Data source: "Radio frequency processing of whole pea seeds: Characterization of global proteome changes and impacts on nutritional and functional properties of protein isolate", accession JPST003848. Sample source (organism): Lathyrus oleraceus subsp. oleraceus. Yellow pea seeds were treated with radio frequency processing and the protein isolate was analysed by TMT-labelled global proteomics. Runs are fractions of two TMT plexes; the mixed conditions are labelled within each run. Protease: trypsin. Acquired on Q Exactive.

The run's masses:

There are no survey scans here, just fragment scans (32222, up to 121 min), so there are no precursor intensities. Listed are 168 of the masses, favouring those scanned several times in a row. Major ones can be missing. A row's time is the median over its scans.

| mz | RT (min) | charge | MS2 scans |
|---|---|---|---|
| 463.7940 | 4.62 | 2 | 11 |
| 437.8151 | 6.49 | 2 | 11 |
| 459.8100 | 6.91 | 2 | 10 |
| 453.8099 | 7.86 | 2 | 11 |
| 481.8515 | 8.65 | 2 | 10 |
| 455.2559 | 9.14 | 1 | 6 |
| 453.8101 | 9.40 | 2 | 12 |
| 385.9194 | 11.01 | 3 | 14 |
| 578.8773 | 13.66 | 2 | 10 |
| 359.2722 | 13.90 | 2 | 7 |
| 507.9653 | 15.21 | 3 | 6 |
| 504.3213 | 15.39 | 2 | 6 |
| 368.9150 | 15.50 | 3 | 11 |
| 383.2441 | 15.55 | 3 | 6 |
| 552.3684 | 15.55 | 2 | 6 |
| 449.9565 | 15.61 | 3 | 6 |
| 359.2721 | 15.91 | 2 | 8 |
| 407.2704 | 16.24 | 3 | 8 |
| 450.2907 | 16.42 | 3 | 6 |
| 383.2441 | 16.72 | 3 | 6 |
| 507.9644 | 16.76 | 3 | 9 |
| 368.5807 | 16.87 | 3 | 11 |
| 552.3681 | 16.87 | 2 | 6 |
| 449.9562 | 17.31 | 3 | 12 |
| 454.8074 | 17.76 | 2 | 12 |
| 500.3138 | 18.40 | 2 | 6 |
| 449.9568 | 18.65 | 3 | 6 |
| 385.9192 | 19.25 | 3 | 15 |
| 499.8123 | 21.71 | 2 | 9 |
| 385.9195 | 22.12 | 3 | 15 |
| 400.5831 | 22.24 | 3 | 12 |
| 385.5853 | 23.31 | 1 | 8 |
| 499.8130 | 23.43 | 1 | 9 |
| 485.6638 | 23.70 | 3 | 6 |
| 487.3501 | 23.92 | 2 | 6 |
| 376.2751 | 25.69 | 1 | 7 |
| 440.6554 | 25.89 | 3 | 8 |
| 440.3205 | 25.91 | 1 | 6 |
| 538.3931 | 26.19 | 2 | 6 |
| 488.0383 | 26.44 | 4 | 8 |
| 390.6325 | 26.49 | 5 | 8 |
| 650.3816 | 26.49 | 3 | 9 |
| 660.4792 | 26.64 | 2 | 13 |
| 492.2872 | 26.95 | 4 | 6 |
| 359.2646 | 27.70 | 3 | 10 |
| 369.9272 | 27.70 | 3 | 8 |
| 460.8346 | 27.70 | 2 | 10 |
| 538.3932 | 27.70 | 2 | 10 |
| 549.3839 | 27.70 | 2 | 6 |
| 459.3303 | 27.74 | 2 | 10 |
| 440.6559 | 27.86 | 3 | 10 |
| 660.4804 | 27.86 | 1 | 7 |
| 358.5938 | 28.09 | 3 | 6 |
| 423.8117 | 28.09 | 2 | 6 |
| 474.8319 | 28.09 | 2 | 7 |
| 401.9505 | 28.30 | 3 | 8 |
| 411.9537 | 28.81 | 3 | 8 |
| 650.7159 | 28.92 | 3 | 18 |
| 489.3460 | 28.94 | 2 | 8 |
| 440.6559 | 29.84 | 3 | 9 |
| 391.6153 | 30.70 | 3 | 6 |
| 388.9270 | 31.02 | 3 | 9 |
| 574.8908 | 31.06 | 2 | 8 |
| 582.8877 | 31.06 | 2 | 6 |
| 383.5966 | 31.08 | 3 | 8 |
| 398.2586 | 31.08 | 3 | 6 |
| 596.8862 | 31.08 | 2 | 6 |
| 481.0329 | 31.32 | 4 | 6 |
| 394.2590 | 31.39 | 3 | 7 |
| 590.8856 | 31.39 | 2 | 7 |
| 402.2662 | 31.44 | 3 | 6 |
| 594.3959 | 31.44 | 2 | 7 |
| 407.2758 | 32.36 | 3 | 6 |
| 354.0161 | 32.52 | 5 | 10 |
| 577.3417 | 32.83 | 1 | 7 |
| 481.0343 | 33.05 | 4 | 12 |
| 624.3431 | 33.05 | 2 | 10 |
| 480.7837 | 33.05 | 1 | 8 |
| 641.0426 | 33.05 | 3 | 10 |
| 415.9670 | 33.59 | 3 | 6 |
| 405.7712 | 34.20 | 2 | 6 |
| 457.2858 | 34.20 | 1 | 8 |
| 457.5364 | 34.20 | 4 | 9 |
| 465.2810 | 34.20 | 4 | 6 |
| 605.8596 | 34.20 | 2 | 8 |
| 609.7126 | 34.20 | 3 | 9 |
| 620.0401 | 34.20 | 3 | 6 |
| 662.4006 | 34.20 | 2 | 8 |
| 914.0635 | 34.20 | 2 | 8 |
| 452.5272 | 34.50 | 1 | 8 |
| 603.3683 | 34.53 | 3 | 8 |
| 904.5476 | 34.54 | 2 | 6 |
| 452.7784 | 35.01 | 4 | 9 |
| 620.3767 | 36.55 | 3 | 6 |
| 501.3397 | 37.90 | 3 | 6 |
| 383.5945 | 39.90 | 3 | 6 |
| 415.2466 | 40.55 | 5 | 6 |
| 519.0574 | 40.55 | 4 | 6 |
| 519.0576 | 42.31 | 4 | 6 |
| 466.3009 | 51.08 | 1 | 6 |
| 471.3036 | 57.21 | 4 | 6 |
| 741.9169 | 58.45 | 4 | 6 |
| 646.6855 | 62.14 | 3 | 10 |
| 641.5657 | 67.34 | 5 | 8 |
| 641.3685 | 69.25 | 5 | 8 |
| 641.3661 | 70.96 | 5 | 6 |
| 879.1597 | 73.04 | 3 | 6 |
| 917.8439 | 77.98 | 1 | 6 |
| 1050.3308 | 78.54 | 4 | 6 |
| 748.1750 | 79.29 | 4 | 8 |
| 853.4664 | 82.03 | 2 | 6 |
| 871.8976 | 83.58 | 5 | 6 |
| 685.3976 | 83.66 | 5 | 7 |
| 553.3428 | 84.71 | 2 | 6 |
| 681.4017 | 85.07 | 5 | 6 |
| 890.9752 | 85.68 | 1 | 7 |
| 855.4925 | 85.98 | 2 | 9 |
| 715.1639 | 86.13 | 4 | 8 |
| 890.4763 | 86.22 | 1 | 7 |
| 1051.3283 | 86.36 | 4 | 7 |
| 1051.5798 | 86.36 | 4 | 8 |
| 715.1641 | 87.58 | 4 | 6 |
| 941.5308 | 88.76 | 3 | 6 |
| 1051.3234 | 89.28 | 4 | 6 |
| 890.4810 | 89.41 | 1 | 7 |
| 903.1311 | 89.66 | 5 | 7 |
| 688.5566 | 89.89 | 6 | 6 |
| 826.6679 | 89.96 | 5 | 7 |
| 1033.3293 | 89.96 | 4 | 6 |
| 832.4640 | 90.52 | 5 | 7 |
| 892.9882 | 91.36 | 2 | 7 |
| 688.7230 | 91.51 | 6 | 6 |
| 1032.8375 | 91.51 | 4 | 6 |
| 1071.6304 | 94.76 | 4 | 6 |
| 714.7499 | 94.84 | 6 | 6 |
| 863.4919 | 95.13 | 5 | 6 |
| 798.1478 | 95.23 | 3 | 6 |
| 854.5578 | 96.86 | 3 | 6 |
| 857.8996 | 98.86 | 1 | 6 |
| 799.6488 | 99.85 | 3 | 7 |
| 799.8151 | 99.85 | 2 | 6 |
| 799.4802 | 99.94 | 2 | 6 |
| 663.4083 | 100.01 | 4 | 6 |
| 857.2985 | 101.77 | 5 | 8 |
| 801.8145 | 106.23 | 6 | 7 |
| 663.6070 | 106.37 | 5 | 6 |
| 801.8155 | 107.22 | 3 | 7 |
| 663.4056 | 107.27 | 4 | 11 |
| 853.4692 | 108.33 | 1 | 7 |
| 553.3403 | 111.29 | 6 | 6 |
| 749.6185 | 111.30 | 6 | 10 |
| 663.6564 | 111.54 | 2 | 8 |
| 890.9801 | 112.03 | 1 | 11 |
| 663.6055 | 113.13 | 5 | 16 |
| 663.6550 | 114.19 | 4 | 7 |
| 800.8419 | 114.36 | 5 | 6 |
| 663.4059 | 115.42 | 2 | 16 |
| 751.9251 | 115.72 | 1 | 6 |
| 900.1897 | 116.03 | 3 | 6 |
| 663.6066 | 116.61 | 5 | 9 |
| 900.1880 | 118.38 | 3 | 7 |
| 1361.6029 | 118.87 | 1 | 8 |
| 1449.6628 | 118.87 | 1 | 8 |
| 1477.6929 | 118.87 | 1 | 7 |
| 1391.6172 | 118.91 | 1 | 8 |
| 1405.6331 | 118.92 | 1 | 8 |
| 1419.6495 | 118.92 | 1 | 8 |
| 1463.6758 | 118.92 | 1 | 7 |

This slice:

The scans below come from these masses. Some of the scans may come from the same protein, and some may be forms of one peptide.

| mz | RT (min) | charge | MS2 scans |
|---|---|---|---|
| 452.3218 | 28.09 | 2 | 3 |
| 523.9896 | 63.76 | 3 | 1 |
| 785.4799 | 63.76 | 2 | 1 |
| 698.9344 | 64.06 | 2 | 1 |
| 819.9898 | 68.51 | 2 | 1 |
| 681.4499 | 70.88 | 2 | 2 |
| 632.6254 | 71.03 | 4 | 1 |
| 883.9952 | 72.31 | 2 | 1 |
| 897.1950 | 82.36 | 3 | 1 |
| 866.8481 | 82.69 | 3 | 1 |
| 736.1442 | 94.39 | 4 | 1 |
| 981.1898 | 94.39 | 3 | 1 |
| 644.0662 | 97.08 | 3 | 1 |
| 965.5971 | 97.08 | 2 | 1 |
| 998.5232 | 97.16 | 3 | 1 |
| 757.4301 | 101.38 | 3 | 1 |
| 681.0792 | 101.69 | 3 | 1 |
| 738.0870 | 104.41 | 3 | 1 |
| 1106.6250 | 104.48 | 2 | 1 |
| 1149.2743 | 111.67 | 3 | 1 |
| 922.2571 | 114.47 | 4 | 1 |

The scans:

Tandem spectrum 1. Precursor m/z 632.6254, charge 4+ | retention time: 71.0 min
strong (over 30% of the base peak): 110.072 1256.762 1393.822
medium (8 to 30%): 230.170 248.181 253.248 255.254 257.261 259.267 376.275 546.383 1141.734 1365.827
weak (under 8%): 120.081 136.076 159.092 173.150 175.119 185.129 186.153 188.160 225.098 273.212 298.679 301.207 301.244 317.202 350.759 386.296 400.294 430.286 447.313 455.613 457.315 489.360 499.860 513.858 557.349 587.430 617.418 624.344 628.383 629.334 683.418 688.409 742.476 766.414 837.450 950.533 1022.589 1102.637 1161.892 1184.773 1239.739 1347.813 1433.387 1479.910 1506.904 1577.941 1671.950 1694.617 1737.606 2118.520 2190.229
Assignment: [+229.1629]-K[+229.1629]IVNLDDHIALAC[+45.9877]AGLK[+229.1629]
Conf.: fairly confident, 90%
Fragment assignments: 110.072 Imm-H | 185.129 int. IA | 230.170 tag ion | 350.759 b2 2+ | 376.275 y1 | 400.294 b3 2+ | 457.315 b4 2+ | 489.360 y2 | 513.858 b5 2+ | 546.383 y3 | 587.430 b1 | 617.418 y4 | 688.409 b8-H2O 2+ | 766.414 y5 | 837.450 y6 | 950.533 y7 | 1141.734 b6 | 1239.739 b7-NH3 | 1256.762 b7 | 1365.827 a8 | 1393.822 b8 | 1506.904 b9 | 1577.941 b10

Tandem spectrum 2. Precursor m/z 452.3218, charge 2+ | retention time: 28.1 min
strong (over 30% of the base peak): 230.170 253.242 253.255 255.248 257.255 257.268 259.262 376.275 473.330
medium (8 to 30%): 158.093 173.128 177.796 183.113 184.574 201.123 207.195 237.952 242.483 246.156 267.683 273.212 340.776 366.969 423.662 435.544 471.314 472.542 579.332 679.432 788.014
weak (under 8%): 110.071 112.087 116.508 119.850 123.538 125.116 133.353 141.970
Assignment: not identified

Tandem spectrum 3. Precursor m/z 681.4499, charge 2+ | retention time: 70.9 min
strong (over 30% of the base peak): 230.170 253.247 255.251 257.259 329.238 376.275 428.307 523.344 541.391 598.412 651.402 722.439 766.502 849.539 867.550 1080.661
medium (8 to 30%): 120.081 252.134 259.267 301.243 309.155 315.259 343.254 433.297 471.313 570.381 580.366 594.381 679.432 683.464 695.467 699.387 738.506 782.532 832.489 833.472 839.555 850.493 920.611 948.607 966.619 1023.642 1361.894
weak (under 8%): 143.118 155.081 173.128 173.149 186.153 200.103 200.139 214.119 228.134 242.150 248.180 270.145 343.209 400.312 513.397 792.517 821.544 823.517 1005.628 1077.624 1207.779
Assignment: [+229.1629]-LQVLVFGK[+229.1629]
Conf.: fairly confident, 90%
Fragment assignments: 120.081 Imm-F | 230.170 tag ion | 315.259 a1 | 343.254 b1 | 376.275 y1 | 433.297 y2 | 471.313 b2 | 570.381 b3 | 580.366 y3 | 679.432 y4 | 683.464 b4 | 782.532 b5 | 792.517 y5 | 1361.894 precursor

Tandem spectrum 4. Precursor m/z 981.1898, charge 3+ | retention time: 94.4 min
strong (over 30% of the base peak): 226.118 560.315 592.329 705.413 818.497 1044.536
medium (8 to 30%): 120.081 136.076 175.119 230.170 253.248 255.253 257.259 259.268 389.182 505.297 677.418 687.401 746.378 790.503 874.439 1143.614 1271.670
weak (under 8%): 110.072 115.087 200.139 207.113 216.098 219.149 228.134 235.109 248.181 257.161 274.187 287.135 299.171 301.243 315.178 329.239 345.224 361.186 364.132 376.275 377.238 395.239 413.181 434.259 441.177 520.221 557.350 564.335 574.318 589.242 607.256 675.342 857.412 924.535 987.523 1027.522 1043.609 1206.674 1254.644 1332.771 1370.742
Assignment: [+229.1629]-FGASLIPQYMSFVQVGLQADSQAVR
Conf.: confident, 99%
Fragment assignments: 120.081 Imm-F | 136.076 Imm-Y | 175.119 y1 | 200.139 int. VQ-CO | 207.113 int. SF-CO | 216.098 int. SQ | 226.118 int. PQ | 228.134 int. VQ | 230.170 tag ion | 235.109 int. SF | 257.161 y2-NH3 | 274.187 y2 | 287.135 int. SQA | 299.171 int. GLQ | 345.224 y3 | 377.238 b1 | 389.182 int. PQY | 434.259 b2 | 505.297 b3 | 520.221 int. PQYM | 560.315 y5 | 564.335 a4 | 574.318 b4-H2O | 592.329 b4 | 607.256 int. PQYMS | 675.342 y6 | 677.418 a5 | 687.401 b5-H2O | 705.413 b5 | 746.378 y7 | 790.503 a6 | 818.497 b6 | 857.412 y8-NH3 | 874.439 y8 | 987.523 y9 | 1027.522 y10-NH3 | 1043.609 b8 | 1044.536 y10 | 1143.614 y11 | 1206.674 b9 | 1254.644 y23 2+ | 1271.670 y12 | 1370.742 y13

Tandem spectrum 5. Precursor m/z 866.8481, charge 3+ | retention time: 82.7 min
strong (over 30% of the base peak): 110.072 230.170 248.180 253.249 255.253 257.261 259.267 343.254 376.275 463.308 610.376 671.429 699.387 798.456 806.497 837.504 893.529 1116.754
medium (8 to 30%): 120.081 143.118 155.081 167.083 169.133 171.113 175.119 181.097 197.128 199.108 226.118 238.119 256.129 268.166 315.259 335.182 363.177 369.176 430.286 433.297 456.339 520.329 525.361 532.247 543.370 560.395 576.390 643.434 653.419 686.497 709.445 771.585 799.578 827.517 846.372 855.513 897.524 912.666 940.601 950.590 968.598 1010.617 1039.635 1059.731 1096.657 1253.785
Assignment: [+229.1629]-ILSQPSLAGLQGPTISPVFSK[+229.1629]
Conf.: confident, 99%
Fragment assignments: 120.081 Imm-F | 230.170 tag ion | 238.119 int. GPT-H2O | 256.129 int. GPT | 315.259 a1 | 343.254 b1 | 376.275 y1 | 456.339 b2 | 463.308 y2 | 525.361 b3-H2O | 543.370 b3 | 610.376 y3 | 643.434 a4 | 653.419 b4-H2O | 671.429 b4 | 709.445 y4 | 806.497 y5 | 827.517 a6 | 837.504 b6-H2O | 855.513 b6 | 893.529 y6 | 940.601 a7 | 950.590 b7-H2O | 968.598 b7 | 1039.635 b8 | 1096.657 b9

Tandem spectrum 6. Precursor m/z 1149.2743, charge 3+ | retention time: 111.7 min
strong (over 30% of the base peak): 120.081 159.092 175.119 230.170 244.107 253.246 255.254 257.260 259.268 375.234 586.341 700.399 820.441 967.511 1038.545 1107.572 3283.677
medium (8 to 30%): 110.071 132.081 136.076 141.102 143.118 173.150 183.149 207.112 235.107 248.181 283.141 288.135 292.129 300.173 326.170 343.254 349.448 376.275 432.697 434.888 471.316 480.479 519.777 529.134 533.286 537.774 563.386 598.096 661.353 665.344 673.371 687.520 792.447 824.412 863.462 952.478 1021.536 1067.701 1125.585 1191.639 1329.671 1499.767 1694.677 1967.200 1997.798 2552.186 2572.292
Assignment: [+229.1629]-LQDSFFASFGLGWLITNGAGLASYPIDTVR
Conf.: confident, 99%
Fragment assignments: 120.081 Imm-F | 136.076 Imm-Y | 159.092 Imm-W | 175.119 y1 | 207.112 int. SF-CO | 230.170 tag ion | 235.107 int. SF | 244.107 int. GW | 292.129 int. SFG | 300.173 int. WL | 326.170 int. PID | 343.254 b1 | 375.234 y3 | 471.316 b2 | 586.341 b3 | 673.371 b4 | 700.399 y6 | 792.447 a5 | 820.441 b5 | 863.462 y7 | 967.511 b6 | 1021.536 y9 | 1038.545 b7 | 1107.572 b8-H2O | 1125.585 b8 | 1191.639 y11 | 1329.671 b10 | 1499.767 b12

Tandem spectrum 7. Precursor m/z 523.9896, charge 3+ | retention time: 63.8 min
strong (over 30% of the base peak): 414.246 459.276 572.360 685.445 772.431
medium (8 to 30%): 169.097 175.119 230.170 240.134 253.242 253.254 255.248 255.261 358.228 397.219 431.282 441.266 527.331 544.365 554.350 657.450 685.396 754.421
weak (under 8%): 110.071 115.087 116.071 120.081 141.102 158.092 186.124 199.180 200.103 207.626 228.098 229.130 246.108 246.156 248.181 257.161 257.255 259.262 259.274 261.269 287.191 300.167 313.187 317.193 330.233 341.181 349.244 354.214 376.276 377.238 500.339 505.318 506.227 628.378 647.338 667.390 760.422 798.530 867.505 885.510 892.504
Assignment: [+229.1629]-GATLLLSGTLPAAR
Conf.: confident, 99%
Fragment assignments: 141.102 int. PA-CO | 158.092 y1-NH3 | 169.097 int. PA | 175.119 y1 | 207.626 y4 2+ | 228.098 int. SGT-H2O | 229.130 y2-NH3 | 230.170 tag ion | 240.134 int. PAA | 246.108 int. SGT | 246.156 y2 | 287.191 b1 | 300.167 y3-NH3 | 317.193 y3 | 330.233 a2 | 358.228 b2 | 397.219 y4-NH3 | 414.246 y4 | 431.282 a3 | 441.266 b3-H2O | 459.276 b3 | 527.331 y5 | 544.365 a4 | 554.350 b4-H2O | 572.360 b4 | 628.378 y6 | 657.450 a5 | 667.390 y7-H2O | 685.396 y7 | 685.445 b5 | 754.421 y8-H2O | 772.431 y8 | 798.530 b6 | 867.505 y9-H2O | 885.510 y9

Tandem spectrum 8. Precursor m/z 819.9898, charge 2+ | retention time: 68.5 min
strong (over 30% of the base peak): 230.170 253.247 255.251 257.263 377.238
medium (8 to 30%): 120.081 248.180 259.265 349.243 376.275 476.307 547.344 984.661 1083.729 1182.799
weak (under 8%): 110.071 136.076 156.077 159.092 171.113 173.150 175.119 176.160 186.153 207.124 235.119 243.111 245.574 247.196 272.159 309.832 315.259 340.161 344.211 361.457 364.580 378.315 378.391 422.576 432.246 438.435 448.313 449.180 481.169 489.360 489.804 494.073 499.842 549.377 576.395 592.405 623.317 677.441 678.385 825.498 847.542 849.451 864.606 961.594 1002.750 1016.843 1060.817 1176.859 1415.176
Assignment: [+229.1629]-FVAMNGLTSLK[+229.1629]
Conf.: confident, 99%
Fragment assignments: 120.081 Imm-F | 230.170 tag ion | 272.159 int. GLT | 349.243 a1 | 376.275 y1 | 377.238 b1 | 448.313 a2 | 476.307 b2 | 489.360 y2 | 547.344 b3 | 576.395 y3 | 677.441 y4 | 678.385 b4 | 847.542 y6 | 849.451 b6 | 961.594 y7

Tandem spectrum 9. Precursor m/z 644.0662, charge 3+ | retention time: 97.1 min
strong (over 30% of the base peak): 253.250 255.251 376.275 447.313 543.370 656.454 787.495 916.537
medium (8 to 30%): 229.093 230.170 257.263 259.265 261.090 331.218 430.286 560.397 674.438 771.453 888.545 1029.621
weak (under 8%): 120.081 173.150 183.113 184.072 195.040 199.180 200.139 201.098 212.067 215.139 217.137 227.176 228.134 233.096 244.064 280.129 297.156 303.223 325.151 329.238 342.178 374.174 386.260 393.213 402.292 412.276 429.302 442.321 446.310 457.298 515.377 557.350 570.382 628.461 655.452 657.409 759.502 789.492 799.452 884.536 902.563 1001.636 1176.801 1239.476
Assignment: [+229.1629]-TVLIMELINNIAK[+229.1629]
Conf.: confident, 99%
Fragment assignments: 199.180 int. LI-CO | 200.139 int. IN-CO | 201.098 int. NN-CO | 227.176 int. LI | 228.134 int. IN | 229.093 int. NN | 230.170 tag ion | 233.096 int. ME-CO | 261.090 int. ME | 303.223 a1 | 331.218 b1 | 342.178 int. INN | 374.174 int. IME | 376.275 y1 | 402.292 a2 | 412.276 b2-H2O | 429.302 y2-H2O | 430.286 b2 | 447.313 y2 | 515.377 a3 | 543.370 b3 | 560.397 y3 | 628.461 a4 | 656.454 b4 | 657.409 y4-NH3 | 674.438 y4 | 759.502 a5 | 771.453 y5-NH3 | 787.495 b5 | 884.536 y6-NH3 | 888.545 a6 | 916.537 b6 | 1029.621 b7

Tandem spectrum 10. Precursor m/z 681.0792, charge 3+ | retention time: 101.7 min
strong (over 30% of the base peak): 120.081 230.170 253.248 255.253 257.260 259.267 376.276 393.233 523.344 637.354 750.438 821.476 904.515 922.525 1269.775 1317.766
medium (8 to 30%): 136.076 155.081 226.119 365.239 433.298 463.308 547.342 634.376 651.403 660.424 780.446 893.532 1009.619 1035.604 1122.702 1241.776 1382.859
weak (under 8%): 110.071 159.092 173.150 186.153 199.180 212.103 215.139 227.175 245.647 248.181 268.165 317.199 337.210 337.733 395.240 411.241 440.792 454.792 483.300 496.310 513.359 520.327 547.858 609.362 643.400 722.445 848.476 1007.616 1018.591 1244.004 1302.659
Assignment: [+229.1629]-YPFLATLILEQFK[+229.1629]
Conf.: confident, 99%
Fragment assignments: 120.081 Imm-F | 136.076 Imm-Y | 199.180 int. LI-CO | 215.139 int. TL | 227.175 int. LI | 230.170 tag ion | 365.239 a1 | 376.276 y1 | 393.233 b1 | 523.344 y2 | 609.362 a3 | 634.376 y3-NH3 | 637.354 b3 | 651.403 y3 | 722.445 a4 | 750.438 b4 | 780.446 y4 | 821.476 b5 | 893.532 y5 | 904.515 b6-H2O | 922.525 b6 | 1007.616 a7 | 1035.604 b7

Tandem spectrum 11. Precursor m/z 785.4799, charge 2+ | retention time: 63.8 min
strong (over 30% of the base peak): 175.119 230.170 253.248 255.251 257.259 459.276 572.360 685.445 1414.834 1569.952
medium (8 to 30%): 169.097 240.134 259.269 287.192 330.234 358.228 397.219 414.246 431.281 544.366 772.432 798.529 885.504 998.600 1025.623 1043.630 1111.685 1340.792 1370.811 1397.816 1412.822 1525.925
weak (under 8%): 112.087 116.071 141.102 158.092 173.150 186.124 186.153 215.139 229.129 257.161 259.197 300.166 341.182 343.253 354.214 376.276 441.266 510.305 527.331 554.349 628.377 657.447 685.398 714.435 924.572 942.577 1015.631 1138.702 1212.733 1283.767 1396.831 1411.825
The same neutral mass as scan 7, in a different charge state and at about the same time. Recurring here: that scan's b5, b6, y1, y4, y5, y6, y7 and y8.
Assignment: [+229.1629]-GATLLLSGTLPAAR
Conf.: confident, 99%
Fragment assignments: 112.087 Imm-R-NH3 | 141.102 int. PA-CO | 158.092 y1-NH3 | 169.097 int. PA | 175.119 y1 | 215.139 int. TL | 229.129 y2-NH3 | 230.170 tag ion | 240.134 int. PAA | 259.197 a1 | 287.192 b1 | 300.166 y3-NH3 | 330.234 a2 | 358.228 b2 | 397.219 y4-NH3 | 414.246 y4 | 431.281 a3 | 441.266 b3-H2O | 459.276 b3 | 510.305 y5-NH3 | 527.331 y5 | 544.366 a4 | 554.349 b4-H2O | 572.360 b4 | 628.377 y6 | 657.447 a5 | 685.398 y7 | 685.445 b5 | 772.432 y8 | 798.529 b6 | 924.572 b8-H2O | 942.577 b8 | 998.600 y10 | 1015.631 a9 | 1025.623 b9-H2O | 1043.630 b9 | 1111.685 y11 | 1138.702 b10-H2O | 1212.733 y12 | 1283.767 y13 | 1569.952 precursor

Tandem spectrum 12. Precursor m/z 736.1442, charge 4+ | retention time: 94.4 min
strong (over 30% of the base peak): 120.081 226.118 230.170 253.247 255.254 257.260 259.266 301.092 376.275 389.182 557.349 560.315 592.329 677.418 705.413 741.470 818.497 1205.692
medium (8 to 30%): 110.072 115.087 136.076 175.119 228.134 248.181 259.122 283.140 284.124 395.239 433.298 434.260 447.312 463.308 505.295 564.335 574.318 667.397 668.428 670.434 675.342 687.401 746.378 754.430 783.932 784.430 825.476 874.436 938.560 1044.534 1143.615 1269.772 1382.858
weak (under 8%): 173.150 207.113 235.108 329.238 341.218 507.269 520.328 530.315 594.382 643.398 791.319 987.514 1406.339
The same neutral mass as scan 4, in a different charge state and at about the same time. Recurring here: that scan's y1, y5, y6, y7, y8, y9, y10 and y11.
Assignment: [+229.1629]-FGASLIPQYMSFVQVGLQADSQAVR
Conf.: confident, 99%
Fragment assignments: 120.081 Imm-F | 136.076 Imm-Y | 175.119 y1 | 230.170 tag ion | 389.182 int. PQY | 434.260 b2 | 505.295 b3 | 560.315 y5 | 564.335 a4 | 574.318 b4-H2O | 592.329 b4 | 675.342 y6 | 677.418 a5 | 687.401 b5-H2O | 705.413 b5 | 746.378 y7 | 818.497 b6 | 874.436 y8 | 987.514 y9 | 1044.534 y10 | 1143.615 y11

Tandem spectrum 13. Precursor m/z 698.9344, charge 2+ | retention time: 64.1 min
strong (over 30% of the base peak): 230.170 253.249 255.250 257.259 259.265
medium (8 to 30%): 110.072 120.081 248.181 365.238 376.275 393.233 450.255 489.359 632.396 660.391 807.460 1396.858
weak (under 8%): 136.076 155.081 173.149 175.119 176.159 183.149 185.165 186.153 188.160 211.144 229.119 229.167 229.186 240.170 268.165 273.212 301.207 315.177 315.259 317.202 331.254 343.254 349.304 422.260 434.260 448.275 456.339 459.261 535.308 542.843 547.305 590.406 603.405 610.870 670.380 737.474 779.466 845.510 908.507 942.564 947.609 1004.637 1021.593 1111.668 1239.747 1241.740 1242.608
Assignment: [+229.1629]-YGPIFTIK[+229.1629]
Conf.: fairly confident, 95%
Fragment assignments: 120.081 Imm-F | 136.076 Imm-Y | 230.170 tag ion | 268.165 int. GPI | 365.238 a1 | 376.275 y1 | 393.233 b1 | 422.260 a2 | 450.255 b2 | 459.261 int. PIFT | 489.359 y2 | 547.305 b3 | 590.406 y3 | 632.396 a4 | 660.391 b4 | 737.474 y4 | 779.466 a5 | 807.460 b5 | 908.507 b6 | 947.609 y6 | 1004.637 y7 | 1021.593 b7 | 1396.858 precursor

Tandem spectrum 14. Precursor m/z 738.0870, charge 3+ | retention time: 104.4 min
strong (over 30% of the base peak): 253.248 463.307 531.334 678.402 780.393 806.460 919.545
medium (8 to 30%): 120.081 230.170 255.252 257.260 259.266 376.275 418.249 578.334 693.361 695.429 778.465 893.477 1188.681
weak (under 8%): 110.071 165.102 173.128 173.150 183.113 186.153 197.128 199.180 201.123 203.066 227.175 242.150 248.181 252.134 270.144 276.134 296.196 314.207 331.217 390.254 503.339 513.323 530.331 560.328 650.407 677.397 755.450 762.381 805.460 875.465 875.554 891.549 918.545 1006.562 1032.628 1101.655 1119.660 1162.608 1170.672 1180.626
Assignment: [+229.1629]-TSLFQLLSSIISDDSK[+229.1629]
Conf.: confident, 99%
Fragment assignments: 120.081 Imm-F | 173.128 int. SL-CO | 183.113 int. SL-H2O | 199.180 int. LL-CO | 201.123 int. SL | 203.066 int. SD | 227.175 int. LL | 230.170 tag ion | 242.150 int. QL | 276.134 int. FQ | 296.196 int. LLS-H2O | 314.207 int. LLS | 331.217 b1 | 376.275 y1 | 390.254 a2 | 418.249 b2 | 463.307 y2 | 503.339 a3 | 513.323 b3-H2O | 531.334 b3 | 560.328 y3-H2O | 578.334 y3 | 650.407 a4 | 678.402 b4 | 693.361 y4 | 762.381 y5-H2O | 778.465 a5 | 780.393 y5 | 806.460 b5 | 875.465 y6-H2O | 891.549 a6 | 893.477 y6 | 919.545 b6 | 1006.562 y7 | 1032.628 b7 | 1101.655 b8-H2O | 1119.660 b8 | 1162.608 y9-H2O | 1180.626 y9 | 1188.681 b9-H2O

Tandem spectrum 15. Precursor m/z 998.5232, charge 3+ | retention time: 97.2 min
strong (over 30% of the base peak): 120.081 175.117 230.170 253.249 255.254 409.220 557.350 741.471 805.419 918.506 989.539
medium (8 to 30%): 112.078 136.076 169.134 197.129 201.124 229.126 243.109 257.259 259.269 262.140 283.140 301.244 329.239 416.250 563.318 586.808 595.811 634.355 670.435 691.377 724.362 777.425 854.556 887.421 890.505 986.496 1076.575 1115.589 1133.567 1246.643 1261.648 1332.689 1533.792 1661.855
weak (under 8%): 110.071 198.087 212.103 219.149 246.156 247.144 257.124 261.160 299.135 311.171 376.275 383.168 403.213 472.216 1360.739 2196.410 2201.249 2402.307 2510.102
Assignment: [+229.1629]-WFAGNLASGGAAGASSLLFVYSLDYAR
Conf.: confident, 99%
Fragment assignments: 120.081 Imm-F | 136.076 Imm-Y | 175.117 y1 | 201.124 int. SL | 219.149 int. FV-CO | 229.126 y2-NH3 | 230.170 tag ion | 243.109 int. AGN | 246.156 y2 | 247.144 int. FV | 257.124 int. GGAA | 261.160 int. LF | 409.220 y3 | 416.250 b1 | 563.318 b2 | 634.355 b3 | 691.377 b4 | 724.362 y6 | 777.425 a5 | 805.419 b5 | 887.421 y7 | 890.505 a6 | 918.506 b6 | 986.496 y8 | 989.539 b7 | 1076.575 b8 | 1115.589 b9-H2O | 1133.567 y9 | 1246.643 y10 | 1261.648 b11 | 1332.689 b12 | 1533.792 y13 | 1661.855 y15

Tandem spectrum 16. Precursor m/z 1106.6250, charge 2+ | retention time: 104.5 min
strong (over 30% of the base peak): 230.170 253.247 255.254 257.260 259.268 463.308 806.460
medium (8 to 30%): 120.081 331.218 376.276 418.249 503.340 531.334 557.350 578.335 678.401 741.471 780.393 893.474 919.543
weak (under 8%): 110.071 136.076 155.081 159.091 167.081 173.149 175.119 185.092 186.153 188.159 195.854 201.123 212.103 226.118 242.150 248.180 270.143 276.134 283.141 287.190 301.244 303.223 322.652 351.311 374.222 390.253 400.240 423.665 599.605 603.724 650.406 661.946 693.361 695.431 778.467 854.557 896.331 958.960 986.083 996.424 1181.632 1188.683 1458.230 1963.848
Same neutral mass as scan 14, at another charge and at about the same time. Shared peaks include scan 14's b5, b6, y1, y2, y3, y4, y5 and y6.
Assignment: [+229.1629]-TSLFQLLSSIISDDSK[+229.1629]
Conf.: confident, 99%
Fragment assignments: 120.081 Imm-F | 230.170 tag ion | 303.223 a1 | 331.218 b1 | 376.276 y1 | 390.253 a2 | 400.240 b2-H2O | 418.249 b2 | 463.308 y2 | 503.340 a3 | 531.334 b3 | 578.335 y3 | 650.406 a4 | 678.401 b4 | 693.361 y4 | 778.467 a5 | 780.393 y5 | 806.460 b5 | 893.474 y6 | 919.543 b6 | 1188.683 b9-H2O

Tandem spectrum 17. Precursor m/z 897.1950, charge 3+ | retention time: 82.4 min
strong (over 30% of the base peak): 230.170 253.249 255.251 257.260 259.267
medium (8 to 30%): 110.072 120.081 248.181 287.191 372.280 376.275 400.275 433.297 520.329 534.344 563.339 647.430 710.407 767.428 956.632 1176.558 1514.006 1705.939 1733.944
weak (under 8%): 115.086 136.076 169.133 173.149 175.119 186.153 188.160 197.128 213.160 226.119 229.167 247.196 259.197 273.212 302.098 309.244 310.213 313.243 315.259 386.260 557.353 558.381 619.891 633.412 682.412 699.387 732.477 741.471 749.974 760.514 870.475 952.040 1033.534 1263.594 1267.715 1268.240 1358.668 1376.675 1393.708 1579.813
Assignment: [+229.1629]-GLYFGMYDSLK[+229.1629]PVLLTGK[+229.1629]
Conf.: confident, 99%
Fragment assignments: 120.081 Imm-F | 136.076 Imm-Y | 230.170 tag ion | 259.197 a1 | 287.191 b1 | 310.213 int. PVL | 372.280 a2 | 376.275 y1 | 400.275 b2 | 433.297 y2 | 534.344 y3 | 558.381 int. SLK[+229.1629] | 563.339 b3 | 647.430 y4 | 682.412 a4 | 710.407 b4 | 760.514 y5 | 767.428 b5 | 956.632 y7 | 1176.558 b8 | 1263.594 b9 | 1358.668 b10-H2O | 1376.675 b10 | 1514.006 y10 | 1705.939 a11 | 1733.944 b11

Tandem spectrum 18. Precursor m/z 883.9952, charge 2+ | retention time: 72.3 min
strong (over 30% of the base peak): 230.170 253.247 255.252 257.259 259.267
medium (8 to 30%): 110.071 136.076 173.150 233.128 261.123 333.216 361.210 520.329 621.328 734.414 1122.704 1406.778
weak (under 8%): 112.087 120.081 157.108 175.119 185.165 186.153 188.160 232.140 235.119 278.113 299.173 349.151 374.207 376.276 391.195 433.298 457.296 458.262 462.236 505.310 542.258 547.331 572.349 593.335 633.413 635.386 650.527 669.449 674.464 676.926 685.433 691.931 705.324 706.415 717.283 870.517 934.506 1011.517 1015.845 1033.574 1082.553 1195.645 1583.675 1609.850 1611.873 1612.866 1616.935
Assignment: [+229.1629]-MPYIYNALIVQGR
Conf.: confident, 99%
Fragment assignments: 112.087 Imm-R-NH3 | 136.076 Imm-Y | 157.108 y1-H2O | 175.119 y1 | 230.170 tag ion | 232.140 y2 | 299.173 int. NAL | 333.216 a1 | 349.151 int. YNA | 361.210 b1 | 374.207 int. PYI | 391.195 int. IYN | 458.262 b2 | 462.236 int. IYNA | 572.349 y5 | 593.335 a3 | 621.328 b3 | 685.433 y6 | 706.415 a4 | 734.414 b4 | 870.517 y8 | 1011.517 b6 | 1033.574 y9 | 1082.553 b7 | 1195.645 b8 | 1406.778 y12

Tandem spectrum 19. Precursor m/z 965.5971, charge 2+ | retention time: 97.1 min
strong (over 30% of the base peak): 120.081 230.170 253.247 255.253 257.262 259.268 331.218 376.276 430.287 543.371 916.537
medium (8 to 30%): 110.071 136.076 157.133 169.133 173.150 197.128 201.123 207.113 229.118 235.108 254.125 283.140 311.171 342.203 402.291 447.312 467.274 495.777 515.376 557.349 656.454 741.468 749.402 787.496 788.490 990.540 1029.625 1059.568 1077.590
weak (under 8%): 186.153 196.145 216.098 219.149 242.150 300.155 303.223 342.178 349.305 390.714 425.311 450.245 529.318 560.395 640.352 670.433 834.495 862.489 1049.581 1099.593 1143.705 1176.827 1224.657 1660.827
The same neutral mass as scan 9, in a different charge state and at about the same time. Recurring here: scan 9's b3, b4, b5, b6, b7, y1, y2 and y3.
Assignment: [+229.1629]-TVLIMELINNIAK[+229.1629]
Conf.: confident, 99%
Fragment assignments: 230.170 tag ion | 303.223 a1 | 331.218 b1 | 342.178 int. INN | 376.276 y1 | 402.291 a2 | 430.287 b2 | 447.312 y2 | 515.376 a3 | 543.371 b3 | 560.395 y3 | 656.454 b4 | 787.496 b5 | 788.490 y5 | 916.537 b6 | 1029.625 b7

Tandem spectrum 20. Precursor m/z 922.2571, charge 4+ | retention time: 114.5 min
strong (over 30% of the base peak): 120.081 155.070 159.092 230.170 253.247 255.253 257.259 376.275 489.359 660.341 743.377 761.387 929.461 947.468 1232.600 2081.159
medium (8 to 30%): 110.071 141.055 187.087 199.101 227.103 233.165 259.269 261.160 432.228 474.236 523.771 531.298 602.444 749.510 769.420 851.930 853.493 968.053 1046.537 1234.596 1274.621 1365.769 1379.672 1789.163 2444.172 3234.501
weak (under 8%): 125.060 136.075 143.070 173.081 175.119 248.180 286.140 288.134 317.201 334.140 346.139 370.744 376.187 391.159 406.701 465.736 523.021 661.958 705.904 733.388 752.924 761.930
Assignment: [+229.1629]-SDVETWVADFLLFLDLARPEFNEFLLK[+229.1629]
Conf.: confident, 99%
Fragment assignments: 120.081 Imm-F | 159.092 Imm-W | 227.103 int. PE | 230.170 tag ion | 233.165 int. FL-CO | 261.160 int. FL | 286.140 int. VAD | 288.134 int. TW | 317.201 b1 | 334.140 int. ADF | 376.187 int. DFL | 376.275 y1 | 391.159 int. EFN | 432.228 b2 | 489.359 y2 | 531.298 b3 | 602.444 y3 | 660.341 b4 | 733.388 a5 | 743.377 b5-H2O | 749.510 y4 | 752.924 y10-NH3 2+ | 761.387 b5 | 853.493 y12 2+ | 929.461 b6-H2O | 947.468 b6 | 1046.537 b7 | 1232.600 b9 | 1365.769 y9 | 1379.672 b10 | 2081.159 y15

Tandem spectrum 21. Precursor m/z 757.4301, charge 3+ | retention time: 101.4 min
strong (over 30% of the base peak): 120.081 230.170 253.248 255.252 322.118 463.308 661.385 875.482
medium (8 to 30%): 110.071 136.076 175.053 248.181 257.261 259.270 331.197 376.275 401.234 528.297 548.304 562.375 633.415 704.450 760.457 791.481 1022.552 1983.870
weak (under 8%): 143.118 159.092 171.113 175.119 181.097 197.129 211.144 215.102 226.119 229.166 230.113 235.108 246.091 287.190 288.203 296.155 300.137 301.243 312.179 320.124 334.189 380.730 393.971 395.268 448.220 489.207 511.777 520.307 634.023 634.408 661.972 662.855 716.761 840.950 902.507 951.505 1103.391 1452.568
Assignment: [+229.1629]-GNFLVDFLMGGVSAAVSK[+229.1629]
Conf.: confident, 99%
Fragment assignments: 120.081 Imm-F | 143.118 int. AV-CO | 171.113 int. AV | 215.102 int. VD | 230.113 int. SAA | 230.170 tag ion | 246.091 int. MGG | 287.190 b1 | 376.275 y1 | 401.234 b2 | 463.308 y2 | 520.307 a3 | 548.304 b3 | 562.375 y3 | 633.415 y4 | 661.385 b4 | 704.450 y5 | 760.457 b5 | 791.481 y6 | 875.482 b6 | 1022.552 b7

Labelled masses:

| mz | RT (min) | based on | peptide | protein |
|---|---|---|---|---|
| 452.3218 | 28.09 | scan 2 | unlabelled | - |
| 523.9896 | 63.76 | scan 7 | [+229.1629]-GATLLLSGTLPAAR | ARM repeat superfamily protein (A0A9D4VX26) |
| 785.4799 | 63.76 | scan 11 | [+229.1629]-GATLLLSGTLPAAR | ARM repeat superfamily protein (A0A9D4VX26) |
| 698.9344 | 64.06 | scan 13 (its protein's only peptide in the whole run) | [+229.1629]-YGPIFTIK[+229.1629] | CYP82A1 (rests on one peptide) |
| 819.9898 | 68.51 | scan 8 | [+229.1629]-FVAMNGLTSLK[+229.1629] | phenylalanine ammonia-lyase (A0A9D4W4V8) |
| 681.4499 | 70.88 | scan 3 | [+229.1629]-LQVLVFGK[+229.1629] | ADP/ATP translocase (A0A9D5AIV8) |
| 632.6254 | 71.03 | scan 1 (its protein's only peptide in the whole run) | [+229.1629]-K[+229.1629]IVNLDDHIALAC[+45.9877]AGLK[+229.1629] | Proteasome subunit alpha type (A0A9D5AU69) (rests on one peptide) |
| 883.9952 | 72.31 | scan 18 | [+229.1629]-MPYIYNALIVQGR | atpB |
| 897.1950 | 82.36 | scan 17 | [+229.1629]-GLYFGMYDSLK[+229.1629]PVLLTGK[+229.1629] | ADP/ATP translocase (A0A9D5AIV8) |
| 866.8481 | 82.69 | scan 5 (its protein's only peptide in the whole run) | [+229.1629]-ILSQPSLAGLQGPTISPVFSK[+229.1629] | ATP phosphoribosyltransferase (A0A9D5H1A3) (rests on one peptide) |
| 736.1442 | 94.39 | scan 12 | [+229.1629]-FGASLIPQYMSFVQVGLQADSQAVR | ARM repeat superfamily protein (A0A9D4VX26) |
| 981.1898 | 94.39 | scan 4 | [+229.1629]-FGASLIPQYMSFVQVGLQADSQAVR | ARM repeat superfamily protein (A0A9D4VX26) |
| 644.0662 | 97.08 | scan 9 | [+229.1629]-TVLIMELINNIAK[+229.1629] | atpB |
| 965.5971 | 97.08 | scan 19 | [+229.1629]-TVLIMELINNIAK[+229.1629] | atpB |
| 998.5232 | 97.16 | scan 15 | [+229.1629]-WFAGNLASGGAAGASSLLFVYSLDYAR | ADP/ATP translocase (A0A9D5AIV8) |
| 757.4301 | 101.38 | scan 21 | [+229.1629]-GNFLVDFLMGGVSAAVSK[+229.1629] | a variant or close relative of ADP/ATP translocase (A0A9D5AIV8) |
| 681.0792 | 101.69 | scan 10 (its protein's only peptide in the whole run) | [+229.1629]-YPFLATLILEQFK[+229.1629] | Glycosyltransferase (A0A9D5AAC5) (rests on one peptide) |
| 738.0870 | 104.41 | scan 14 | [+229.1629]-TSLFQLLSSIISDDSK[+229.1629] | ARM repeat superfamily protein (A0A9D4VX26) |
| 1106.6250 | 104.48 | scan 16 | [+229.1629]-TSLFQLLSSIISDDSK[+229.1629] | ARM repeat superfamily protein (A0A9D4VX26) |
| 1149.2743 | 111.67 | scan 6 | [+229.1629]-LQDSFFASFGLGWLITNGAGLASYPIDTVR | ADP/ATP translocase (A0A9D5AIV8) |
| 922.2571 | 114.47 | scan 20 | [+229.1629]-SDVETWVADFLLFLDLARPEFNEFLLK[+229.1629] | phenylalanine ammonia-lyase (A0A9D4W4V8) |

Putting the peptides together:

- Scans 3, 6, 15, 17 and 21: 5 peptides of ADP/ATP translocase (KIW84_055775, A0A9D5AIV8) or of its close relatives.
- Scans 4, 7, 11, 12, 14 and 16: 3 peptides of ARM repeat superfamily protein (KIW84_075582, A0A9D4VX26). These scans cover residues 67-91, 246-261 and 329-342 of its 527 residues.
- Scans 8 and 20: 2 peptides of phenylalanine ammonia-lyase (KIW84_062289, A0A9D4W4V8). These scans cover residues 388-414 and 510-520 of its 739 residues.
- Scans 9, 18 and 19: 2 peptides of ATP synthase subunit beta, chloroplastic (atpB, P05037). These scans cover residues 40-52 and 179-191 of its 491 residues.